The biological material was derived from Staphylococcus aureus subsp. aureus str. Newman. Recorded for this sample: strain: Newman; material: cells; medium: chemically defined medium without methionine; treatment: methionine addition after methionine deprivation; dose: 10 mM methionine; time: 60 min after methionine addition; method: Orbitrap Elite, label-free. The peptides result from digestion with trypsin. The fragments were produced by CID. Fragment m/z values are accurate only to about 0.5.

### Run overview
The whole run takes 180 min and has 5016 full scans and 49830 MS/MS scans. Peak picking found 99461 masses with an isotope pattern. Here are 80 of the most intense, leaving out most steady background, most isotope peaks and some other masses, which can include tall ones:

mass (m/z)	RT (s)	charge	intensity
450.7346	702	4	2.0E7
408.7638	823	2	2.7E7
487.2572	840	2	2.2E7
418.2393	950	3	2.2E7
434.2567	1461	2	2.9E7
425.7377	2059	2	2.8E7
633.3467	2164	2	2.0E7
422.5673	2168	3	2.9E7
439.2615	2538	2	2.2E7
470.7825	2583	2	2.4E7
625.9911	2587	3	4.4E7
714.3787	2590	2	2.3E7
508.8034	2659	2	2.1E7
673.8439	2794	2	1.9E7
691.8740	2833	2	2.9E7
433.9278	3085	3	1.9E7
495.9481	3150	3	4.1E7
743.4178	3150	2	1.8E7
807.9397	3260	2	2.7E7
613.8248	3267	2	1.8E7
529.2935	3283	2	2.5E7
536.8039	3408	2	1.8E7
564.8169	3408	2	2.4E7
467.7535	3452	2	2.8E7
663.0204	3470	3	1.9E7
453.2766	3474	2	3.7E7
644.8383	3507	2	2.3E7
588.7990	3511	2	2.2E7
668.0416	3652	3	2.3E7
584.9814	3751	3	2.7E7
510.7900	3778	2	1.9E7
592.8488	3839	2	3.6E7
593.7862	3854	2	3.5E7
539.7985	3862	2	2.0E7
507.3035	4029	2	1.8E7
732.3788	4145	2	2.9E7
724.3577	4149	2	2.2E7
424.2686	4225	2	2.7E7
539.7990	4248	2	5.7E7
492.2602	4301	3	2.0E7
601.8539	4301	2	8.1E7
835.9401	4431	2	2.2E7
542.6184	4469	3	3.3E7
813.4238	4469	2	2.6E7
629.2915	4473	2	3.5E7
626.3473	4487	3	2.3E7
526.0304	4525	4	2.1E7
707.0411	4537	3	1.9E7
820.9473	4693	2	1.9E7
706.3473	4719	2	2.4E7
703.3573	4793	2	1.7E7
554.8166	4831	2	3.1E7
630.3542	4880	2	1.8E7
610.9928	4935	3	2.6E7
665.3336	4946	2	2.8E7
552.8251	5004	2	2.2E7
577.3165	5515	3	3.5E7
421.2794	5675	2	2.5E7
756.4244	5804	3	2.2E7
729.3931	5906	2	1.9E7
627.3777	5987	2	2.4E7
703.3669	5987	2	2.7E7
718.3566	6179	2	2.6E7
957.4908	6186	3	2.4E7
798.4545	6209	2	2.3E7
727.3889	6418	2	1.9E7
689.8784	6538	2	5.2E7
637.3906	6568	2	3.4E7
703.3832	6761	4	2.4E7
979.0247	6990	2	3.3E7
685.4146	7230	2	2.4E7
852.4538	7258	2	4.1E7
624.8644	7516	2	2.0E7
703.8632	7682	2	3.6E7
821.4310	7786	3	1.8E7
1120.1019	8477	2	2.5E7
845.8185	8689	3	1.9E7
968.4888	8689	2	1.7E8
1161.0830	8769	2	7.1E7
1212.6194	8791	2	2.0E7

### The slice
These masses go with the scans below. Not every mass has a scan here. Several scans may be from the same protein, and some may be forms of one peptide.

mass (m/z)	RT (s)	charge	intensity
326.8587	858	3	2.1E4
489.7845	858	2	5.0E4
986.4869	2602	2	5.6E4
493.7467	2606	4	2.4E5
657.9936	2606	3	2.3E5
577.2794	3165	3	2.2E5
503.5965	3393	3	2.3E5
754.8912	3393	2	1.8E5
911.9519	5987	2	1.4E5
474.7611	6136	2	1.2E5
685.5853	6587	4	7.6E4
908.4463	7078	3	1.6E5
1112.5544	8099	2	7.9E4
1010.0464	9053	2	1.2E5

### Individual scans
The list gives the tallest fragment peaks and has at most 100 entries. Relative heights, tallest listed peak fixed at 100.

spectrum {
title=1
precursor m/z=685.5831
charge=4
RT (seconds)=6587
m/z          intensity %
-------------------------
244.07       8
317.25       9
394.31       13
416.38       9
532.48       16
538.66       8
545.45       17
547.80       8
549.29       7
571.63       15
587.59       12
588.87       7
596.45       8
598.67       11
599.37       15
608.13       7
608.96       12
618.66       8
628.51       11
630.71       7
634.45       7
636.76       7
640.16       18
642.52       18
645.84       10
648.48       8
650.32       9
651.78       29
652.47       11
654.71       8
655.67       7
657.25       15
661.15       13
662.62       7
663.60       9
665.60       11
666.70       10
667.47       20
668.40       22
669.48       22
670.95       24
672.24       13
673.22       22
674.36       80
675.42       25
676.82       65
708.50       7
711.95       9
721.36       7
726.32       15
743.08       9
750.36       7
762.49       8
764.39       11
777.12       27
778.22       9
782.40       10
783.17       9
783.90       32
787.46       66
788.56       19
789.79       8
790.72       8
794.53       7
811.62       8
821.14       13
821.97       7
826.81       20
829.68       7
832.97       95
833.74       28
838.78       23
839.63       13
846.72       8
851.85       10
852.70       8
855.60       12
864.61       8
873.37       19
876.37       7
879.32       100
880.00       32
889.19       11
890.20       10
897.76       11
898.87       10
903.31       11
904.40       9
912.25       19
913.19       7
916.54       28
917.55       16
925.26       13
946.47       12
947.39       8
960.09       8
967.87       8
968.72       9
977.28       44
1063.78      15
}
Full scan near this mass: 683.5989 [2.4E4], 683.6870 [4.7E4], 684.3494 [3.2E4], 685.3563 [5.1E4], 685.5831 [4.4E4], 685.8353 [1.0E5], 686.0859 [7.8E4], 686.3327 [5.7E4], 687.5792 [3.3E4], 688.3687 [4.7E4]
Proposed peptides:
1. NEM[Oxidation]TDLQSTHKDFLFEIEEVGIK [99%]
Protein: GTP cyclohydrolase FolE2 (folE2, A6QEL9)
Explained peaks: 832.97: y21+++, 674.36: y6+, 787.46: y7+, 977.28: b16++, 783.90: y13++ or y20+++, 916.54: y8+, 675.42: y6+ iso1, 788.56: y7+ iso1, 545.45: y5+, 917.55: y8+ iso1, 946.47: y16++, 903.31: y15++ or b15-H2O++, 782.40: b13++, 416.38: y4+, 317.25: y3+, 244.07: b2+, 750.36: y19+++, 662.62: y11++, 588.87: y10++

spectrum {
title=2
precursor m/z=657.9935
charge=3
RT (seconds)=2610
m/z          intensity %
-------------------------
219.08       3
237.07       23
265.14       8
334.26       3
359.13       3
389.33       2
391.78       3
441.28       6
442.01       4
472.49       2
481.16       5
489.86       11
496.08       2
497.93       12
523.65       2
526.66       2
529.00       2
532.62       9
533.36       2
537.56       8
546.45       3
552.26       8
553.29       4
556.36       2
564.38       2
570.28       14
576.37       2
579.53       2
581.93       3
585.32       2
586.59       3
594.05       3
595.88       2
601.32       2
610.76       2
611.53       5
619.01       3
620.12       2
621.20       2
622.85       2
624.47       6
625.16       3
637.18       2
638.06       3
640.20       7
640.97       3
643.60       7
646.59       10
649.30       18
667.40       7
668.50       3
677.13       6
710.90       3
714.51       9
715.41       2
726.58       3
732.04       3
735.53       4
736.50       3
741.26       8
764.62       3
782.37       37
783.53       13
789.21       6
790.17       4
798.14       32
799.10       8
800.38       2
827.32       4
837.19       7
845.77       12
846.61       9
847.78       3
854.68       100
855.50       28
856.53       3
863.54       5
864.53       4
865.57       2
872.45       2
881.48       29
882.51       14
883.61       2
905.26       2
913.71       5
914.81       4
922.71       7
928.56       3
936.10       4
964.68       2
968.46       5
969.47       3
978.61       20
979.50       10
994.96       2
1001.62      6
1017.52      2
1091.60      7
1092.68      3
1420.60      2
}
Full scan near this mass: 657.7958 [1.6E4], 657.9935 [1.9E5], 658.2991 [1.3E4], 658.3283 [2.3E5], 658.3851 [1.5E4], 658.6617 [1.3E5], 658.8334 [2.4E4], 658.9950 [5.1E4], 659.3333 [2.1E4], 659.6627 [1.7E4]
Proposed peptides:
1. TYINKDQDIVDDYKNK [99%]
Protein: GTP cyclohydrolase FolE2 (folE2, A6QEL9)
Explained peaks: 854.68: y14++, 782.37: y6+, 798.14: y13++, 881.48: y7+, 237.07: a2+, 978.61: b8+, 649.30: y5-H2O+, 882.51: y7+ iso1, 570.28: y14+++, 783.53: y6+ iso1, 845.77: y14-H2O++ or y14-NH3++, 497.93: y8++, 489.86: b8++, 979.50: b8+ iso1, 532.62: y13+++, 552.26: y4+, 265.14: b2+, 667.40: y5+, 936.10: y15++, 553.29: y4+ iso1, 735.53: b6+, 710.90: b12++, 668.50: y5+ iso1, 389.33: y3+, 595.88: b10++, 1420.60: b12+

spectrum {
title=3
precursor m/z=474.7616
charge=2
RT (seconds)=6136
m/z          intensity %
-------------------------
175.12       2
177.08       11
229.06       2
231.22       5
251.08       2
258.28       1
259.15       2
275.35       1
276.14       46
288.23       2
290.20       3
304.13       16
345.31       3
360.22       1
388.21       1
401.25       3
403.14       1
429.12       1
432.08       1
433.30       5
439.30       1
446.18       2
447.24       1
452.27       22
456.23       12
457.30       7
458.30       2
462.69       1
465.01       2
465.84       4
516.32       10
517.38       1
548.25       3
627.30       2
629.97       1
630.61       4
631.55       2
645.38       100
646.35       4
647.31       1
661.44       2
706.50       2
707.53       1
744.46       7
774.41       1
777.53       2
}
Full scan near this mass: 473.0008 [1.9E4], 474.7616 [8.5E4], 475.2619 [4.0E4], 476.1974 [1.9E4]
Proposed peptides:
1. [Carbamidomethyl]-FVEDLIR [85%]
Protein: GTP cyclohydrolase FolE2 (folE2, A6QEL9)
Explained peaks: 645.38: y5+, 276.14: a2+, 304.13: b2+, 177.08: a1+, 516.32: y4+, 744.46: y6+, 433.30: b3+, 646.35: y5+ iso1, 465.84: prec-H2O++, 548.25: b4+, 401.25: y3+, 288.23: y2+, 175.12: y1+, 517.38: y4+ iso1

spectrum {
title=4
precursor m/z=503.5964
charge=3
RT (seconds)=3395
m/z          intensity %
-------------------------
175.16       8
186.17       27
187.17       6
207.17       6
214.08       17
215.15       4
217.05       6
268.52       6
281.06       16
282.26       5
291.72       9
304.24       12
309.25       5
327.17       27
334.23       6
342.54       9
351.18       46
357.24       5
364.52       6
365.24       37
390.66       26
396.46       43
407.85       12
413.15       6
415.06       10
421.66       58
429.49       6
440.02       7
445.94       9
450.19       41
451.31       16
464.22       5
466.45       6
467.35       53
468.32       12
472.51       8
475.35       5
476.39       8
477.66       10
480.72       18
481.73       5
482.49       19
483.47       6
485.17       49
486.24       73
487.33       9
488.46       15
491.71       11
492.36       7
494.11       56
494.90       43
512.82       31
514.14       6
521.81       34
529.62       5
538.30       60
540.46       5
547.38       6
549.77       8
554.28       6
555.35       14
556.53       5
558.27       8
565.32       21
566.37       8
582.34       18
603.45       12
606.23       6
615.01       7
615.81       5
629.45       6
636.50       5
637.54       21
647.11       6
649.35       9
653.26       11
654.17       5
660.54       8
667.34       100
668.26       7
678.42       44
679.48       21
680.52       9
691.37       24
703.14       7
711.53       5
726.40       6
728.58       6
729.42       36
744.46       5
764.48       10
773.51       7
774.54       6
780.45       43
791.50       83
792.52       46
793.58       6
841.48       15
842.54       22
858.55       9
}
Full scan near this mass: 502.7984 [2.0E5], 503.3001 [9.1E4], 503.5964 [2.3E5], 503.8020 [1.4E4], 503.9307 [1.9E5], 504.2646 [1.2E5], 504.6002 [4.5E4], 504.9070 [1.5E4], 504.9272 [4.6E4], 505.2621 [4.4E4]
Proposed peptides:
1. KEVQPFIEAYER [99%]
Protein: Membrane protein insertase YidC (yidC, A6QIT4)
Explained peaks: 667.34: y5+, 486.24: b8++, 538.30: y4+, 421.66: b7++, 467.35: y3+, 485.17: b4+, 780.45: y6+, 365.24: b6++, 729.42: b6+, 521.81: b9++, 512.82: y8++, 390.66: y6++, 842.54: b7+, 565.32: b5-NH3+, 582.34: b5+, 304.24: y2+, 603.45: b10++, 649.35: y5-H2O+, 291.72: b5++, 566.37: b5-NH3+ iso1, 175.16: y1+, 668.26: y5+ iso1, 464.22: y7++, 357.24: b3+

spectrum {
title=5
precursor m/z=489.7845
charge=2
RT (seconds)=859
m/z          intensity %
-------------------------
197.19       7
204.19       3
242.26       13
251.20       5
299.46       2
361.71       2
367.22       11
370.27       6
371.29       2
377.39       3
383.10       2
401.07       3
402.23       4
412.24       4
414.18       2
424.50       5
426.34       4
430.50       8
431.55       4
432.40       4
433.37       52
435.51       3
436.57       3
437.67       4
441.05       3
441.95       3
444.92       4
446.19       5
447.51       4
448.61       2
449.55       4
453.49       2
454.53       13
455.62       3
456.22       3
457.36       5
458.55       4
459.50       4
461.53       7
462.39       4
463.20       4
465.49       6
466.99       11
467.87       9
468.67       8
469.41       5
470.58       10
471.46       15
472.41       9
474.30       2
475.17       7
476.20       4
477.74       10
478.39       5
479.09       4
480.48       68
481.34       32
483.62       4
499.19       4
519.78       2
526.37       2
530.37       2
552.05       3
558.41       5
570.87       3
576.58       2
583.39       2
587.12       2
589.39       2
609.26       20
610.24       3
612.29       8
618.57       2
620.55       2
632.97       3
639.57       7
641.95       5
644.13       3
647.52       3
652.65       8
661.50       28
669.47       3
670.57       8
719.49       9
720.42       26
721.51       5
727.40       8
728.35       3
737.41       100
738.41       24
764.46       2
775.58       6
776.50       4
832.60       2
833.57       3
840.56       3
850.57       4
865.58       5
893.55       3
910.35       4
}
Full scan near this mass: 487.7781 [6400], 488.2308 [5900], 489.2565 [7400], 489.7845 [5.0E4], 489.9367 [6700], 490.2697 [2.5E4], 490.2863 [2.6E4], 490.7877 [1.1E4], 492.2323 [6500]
Proposed peptides:
1. IKQELYGK [99%]
Protein: Glycerol-3-phosphate cytidylyltransferase (tagD, A0A0H3KBB7)
Explained peaks: 737.41: y6+, 480.48: y4+, 433.37: y7++, 720.42: y6-NH3+, 738.41: y6+ iso1, 609.26: y5+, 242.26: b2+, 367.22: y3+, 719.49: y6-H2O+, 370.27: b3+, 775.58: b6+, 865.58: y7+, 721.51: y6-NH3+ iso1, 776.50: b6+ iso1, 610.24: y5+ iso1, 204.19: y2+, 832.60: b7+, 371.29: b3+ iso1

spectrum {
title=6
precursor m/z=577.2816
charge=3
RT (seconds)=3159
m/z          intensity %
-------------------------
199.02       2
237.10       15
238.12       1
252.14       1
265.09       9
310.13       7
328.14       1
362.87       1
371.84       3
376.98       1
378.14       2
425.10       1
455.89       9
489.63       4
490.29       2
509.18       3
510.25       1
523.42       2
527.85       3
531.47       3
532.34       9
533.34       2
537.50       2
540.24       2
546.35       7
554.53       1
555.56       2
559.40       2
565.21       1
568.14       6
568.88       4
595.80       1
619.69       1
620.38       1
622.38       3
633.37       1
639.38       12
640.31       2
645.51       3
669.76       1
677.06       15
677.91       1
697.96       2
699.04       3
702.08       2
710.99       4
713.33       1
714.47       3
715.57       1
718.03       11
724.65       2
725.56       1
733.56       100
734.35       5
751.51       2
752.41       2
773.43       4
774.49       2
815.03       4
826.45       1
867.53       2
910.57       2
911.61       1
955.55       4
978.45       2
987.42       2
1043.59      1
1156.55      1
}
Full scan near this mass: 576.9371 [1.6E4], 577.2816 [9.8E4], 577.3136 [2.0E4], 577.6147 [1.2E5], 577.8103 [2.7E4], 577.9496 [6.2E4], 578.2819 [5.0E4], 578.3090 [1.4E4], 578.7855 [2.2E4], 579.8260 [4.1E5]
Relative to scan 2, this peptide measures about 242.14 Da lighter. The peaks in common include scan 2's b2+ and b12++. Shifted by that mass, divided by the ion's charge: scan 2's y4+ to 310.13 (y2+ here), y6+ to 540.24 (y4+ here), y7+ to 639.38 (y5+ here), y13++ to 677.06 (y11++ here), y14++ to 733.56 (y12++ here).
Proposed peptides:
1. TYINKDQDIVDDYK [99%]
Protein: GTP cyclohydrolase FolE2 (folE2, A6QEL9)
Explained peaks: 733.56: y12++, 237.10: a2+, 677.06: y11++, 639.38: y5+, 265.09: b2+, 546.35: b9++, 310.13: y2+, 710.99: b12++, 815.03: y13++, 540.24: y4+, 640.31: y5+ iso1, 867.53: y7+, 752.41: y6+

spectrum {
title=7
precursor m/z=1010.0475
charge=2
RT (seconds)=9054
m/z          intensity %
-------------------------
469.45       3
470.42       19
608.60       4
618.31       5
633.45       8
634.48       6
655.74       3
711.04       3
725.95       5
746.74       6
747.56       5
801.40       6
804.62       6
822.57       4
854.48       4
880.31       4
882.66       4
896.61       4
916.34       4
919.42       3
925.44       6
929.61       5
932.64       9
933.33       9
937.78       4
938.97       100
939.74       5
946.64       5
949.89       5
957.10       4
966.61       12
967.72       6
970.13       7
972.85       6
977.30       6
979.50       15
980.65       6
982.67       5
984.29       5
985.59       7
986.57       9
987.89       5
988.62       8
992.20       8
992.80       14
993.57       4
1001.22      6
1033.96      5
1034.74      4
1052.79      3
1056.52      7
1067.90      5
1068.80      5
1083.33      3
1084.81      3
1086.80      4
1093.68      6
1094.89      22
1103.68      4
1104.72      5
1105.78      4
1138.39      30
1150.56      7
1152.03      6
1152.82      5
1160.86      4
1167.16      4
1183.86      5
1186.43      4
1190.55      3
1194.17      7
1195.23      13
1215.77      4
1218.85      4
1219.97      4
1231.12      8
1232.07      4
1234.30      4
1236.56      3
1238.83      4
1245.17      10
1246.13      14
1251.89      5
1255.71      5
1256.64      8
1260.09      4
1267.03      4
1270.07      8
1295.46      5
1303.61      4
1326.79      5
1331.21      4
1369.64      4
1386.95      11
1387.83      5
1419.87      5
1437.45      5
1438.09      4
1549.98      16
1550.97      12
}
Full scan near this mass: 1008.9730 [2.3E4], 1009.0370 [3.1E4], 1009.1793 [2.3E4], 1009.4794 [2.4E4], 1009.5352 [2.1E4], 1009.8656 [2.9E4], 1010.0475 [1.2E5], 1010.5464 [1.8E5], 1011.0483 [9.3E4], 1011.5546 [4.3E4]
Proposed peptides:
1. [Carbamidomethyl]-ILDAMEANASSILYPILK [60%]
2. ILDAM[Carbamidomethyl]EANASSILYPILK [5%]
Protein: GTP cyclohydrolase FolE2 (folE2, A6QEL9), if the peptide is right
Explained peaks under the best match: 470.42: b4+ or y4+, 1549.98: y14+, 1550.97: y14+ iso1, 1386.95: b13+, 986.57: b9+, 633.45: y5+, 1256.64: b12-NH3+, 1056.52: b10-NH3+, 746.74: y6+, 1255.71: b12-H2O+, 1104.72: y10+, 1387.83: b13+ iso1, 946.64: y8+, 1105.78: y10+ iso1, 1218.85: y11+, 1086.80: y10-H2O+

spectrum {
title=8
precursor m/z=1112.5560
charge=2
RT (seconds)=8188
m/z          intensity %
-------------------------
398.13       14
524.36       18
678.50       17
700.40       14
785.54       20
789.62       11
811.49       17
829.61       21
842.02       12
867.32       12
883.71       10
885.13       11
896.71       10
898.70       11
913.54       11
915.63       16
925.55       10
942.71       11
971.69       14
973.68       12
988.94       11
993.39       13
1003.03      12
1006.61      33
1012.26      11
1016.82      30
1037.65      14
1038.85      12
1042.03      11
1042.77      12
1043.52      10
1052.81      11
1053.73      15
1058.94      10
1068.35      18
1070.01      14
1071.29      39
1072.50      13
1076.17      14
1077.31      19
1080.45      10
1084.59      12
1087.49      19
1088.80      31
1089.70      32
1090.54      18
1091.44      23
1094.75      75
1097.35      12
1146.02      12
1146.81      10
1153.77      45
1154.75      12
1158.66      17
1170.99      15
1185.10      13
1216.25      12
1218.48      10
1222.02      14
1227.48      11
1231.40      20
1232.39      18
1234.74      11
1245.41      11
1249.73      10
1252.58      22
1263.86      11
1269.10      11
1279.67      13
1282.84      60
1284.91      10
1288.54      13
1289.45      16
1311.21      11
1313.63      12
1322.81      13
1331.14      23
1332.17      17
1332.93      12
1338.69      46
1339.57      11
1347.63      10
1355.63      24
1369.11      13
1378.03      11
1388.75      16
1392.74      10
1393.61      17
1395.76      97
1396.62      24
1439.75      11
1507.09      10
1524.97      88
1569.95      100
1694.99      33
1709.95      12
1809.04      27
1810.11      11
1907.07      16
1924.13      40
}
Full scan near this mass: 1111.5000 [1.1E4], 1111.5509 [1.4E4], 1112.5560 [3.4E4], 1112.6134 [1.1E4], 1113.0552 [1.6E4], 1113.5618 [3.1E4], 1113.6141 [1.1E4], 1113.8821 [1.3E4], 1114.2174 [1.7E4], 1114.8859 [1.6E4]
Proposed peptides:
1. HYDNGIELEFNTLYQVLR [99%]
Protein: GTP cyclohydrolase FolE2 (folE2, A6QEL9)
Explained peaks: 1395.76: y11+, 1524.97: y12+, 1282.84: y10+, 1153.77: y9+, 1924.13: y16+, 1071.29: b9+, 1006.61: y8+, 1694.99: y14+, 1809.04: y15+, 1396.62: y11+ iso1, 829.61: b7+, 811.49: b7-H2O+, 678.50: y5+, 1907.07: y16-NH3+, 398.13: b3-H2O+, 700.40: b6+, 1154.75: y9+ iso1, 1709.95: b14+, 1810.11: y15+ iso1, 942.71: b8+, 1218.48: b10+, 925.55: b8-NH3+

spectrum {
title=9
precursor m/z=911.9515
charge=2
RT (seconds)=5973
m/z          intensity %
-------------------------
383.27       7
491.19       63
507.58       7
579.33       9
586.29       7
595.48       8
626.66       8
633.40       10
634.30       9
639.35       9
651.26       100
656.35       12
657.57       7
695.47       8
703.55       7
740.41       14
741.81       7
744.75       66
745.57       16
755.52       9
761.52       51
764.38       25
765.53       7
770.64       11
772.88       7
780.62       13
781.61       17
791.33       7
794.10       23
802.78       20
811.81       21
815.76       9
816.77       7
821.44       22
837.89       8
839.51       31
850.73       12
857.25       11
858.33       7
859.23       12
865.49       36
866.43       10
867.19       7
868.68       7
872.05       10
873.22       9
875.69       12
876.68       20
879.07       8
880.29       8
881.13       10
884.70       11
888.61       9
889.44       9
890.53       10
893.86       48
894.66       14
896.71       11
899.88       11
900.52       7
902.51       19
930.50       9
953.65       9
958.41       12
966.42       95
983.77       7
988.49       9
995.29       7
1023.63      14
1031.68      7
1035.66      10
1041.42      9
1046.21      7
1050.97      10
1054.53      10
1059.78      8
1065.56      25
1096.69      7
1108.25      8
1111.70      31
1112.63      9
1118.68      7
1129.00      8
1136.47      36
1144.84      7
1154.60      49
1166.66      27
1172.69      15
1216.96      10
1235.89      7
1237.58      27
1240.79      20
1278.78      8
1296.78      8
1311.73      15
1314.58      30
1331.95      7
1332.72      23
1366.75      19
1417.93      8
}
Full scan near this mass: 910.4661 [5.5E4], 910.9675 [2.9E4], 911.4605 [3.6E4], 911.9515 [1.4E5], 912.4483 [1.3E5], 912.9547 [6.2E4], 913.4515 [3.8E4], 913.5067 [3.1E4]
Proposed peptides:
1. ELTIEATVTTLC[Carbamidomethyl]PC[Carbamidomethyl]SK [99%]
Protein: GTP cyclohydrolase FolE2 (folE2, A6QEL9)
Explained peaks: 651.26: y5+, 966.42: y8+, 491.19: y4+, 1154.60: b11-H2O+, 865.49: y7+, 839.51: b8-H2O+, 1237.58: y11+, 1166.66: y10+, 1065.56: y9+, 764.38: y6+, 1332.72: b12+, 1366.75: y12+, 1172.69: b11+, 740.41: b7-H2O+ or y13++, 958.41: b9+, 866.43: y7+ iso1, 639.35: b6-H2O+, 1059.78: b10+, 1031.68: a10+, 765.53: y6+ iso1, 586.29: b5+

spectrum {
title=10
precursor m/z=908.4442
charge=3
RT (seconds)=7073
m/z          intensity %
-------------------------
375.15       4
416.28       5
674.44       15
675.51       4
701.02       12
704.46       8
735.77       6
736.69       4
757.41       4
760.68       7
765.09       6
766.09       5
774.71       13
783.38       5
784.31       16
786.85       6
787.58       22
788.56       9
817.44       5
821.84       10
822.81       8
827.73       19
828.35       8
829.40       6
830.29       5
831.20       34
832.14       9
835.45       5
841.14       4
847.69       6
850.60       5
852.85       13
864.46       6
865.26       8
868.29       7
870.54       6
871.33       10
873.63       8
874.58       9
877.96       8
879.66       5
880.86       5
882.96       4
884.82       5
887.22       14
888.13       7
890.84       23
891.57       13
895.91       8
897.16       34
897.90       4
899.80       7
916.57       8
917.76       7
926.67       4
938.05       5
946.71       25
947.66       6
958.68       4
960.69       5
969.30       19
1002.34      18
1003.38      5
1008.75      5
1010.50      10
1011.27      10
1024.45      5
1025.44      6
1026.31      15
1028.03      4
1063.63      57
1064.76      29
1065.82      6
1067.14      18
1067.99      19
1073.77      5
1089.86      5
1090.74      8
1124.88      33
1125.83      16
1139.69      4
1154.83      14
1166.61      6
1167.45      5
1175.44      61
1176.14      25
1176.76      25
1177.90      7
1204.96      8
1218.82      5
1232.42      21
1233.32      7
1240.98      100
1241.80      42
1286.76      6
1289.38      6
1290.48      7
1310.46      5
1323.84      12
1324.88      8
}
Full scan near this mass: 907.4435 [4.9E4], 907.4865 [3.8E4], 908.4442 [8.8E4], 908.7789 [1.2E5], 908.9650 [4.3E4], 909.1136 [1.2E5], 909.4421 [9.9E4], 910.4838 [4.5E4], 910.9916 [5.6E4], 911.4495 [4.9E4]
Against scan 1, the neutral mass is about 15.99 Da lighter. Shared peaks include scan 1's y4+, y6+, y7+, y8+ and y16++. Moved by the same mass, divided by the ion's charge: scan 1's b13++ to 774.71, b16++ to 969.30, y21+++ to 827.73.
Proposed peptides:
1. NEMTDLQSTHKDFLFEIEEVGIK [99%]
Protein: GTP cyclohydrolase FolE2 (folE2, A6QEL9)
Explained peaks: 1240.98: y21++, 1175.44: y20++, 1063.63: y9+, 831.20: b14++, 1124.88: y19++, 1064.76: y9+ iso1, 1176.76: y10+, 946.71: y16++, 787.58: y7+, 827.73: y21+++, 969.30: b16++, 1067.14: y18++, 784.31: y13++, 674.44: y6+, 1154.83: b19++, 852.85: y14++, 774.71: b13++, 701.02: b12++, 1323.84: y11+, 1010.50: y17++, 788.56: y7+ iso1, 916.57: y8+, 1324.88: y11+ iso1, 704.46: b6+, 1177.90: y10+ iso1, 416.28: y4+, 375.15: b3+, 675.51: y6+ iso1

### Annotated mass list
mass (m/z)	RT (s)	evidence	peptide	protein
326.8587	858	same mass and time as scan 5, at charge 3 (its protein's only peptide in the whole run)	IKQELYGK	tagD (rests on one peptide)
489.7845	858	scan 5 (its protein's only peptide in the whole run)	IKQELYGK	tagD (rests on one peptide)
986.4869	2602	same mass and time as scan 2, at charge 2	TYINKDQDIVDDYKNK	folE2
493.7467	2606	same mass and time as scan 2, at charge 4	TYINKDQDIVDDYKNK	folE2
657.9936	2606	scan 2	TYINKDQDIVDDYKNK	folE2
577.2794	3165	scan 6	TYINKDQDIVDDYK	folE2
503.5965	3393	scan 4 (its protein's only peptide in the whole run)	KEVQPFIEAYER	yidC (rests on one peptide)
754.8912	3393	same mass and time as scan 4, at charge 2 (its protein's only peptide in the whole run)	KEVQPFIEAYER	yidC (rests on one peptide)
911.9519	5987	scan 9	ELTIEATVTTLC[Carbamidomethyl]PC[Carbamidomethyl]SK	folE2
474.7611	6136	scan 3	[Carbamidomethyl]-FVEDLIR	folE2
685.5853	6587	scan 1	NEM[Oxidation]TDLQSTHKDFLFEIEEVGIK	folE2
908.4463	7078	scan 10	NEMTDLQSTHKDFLFEIEEVGIK	folE2
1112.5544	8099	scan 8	HYDNGIELEFNTLYQVLR	folE2
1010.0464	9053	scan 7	[Carbamidomethyl]-ILDAMEANASSILYPILK (uncertain)	folE2, if the peptide is right

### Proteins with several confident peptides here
- Scans 1, 2, 3, 6, 8, 9 and 10: 6 peptides of GTP cyclohydrolase FolE2 (folE2, A6QEL9). These scans cover residues 31-53, 95-112, 165-180, 198-213 and 248-254 of its 292 residues. Scan 7 may belong here too.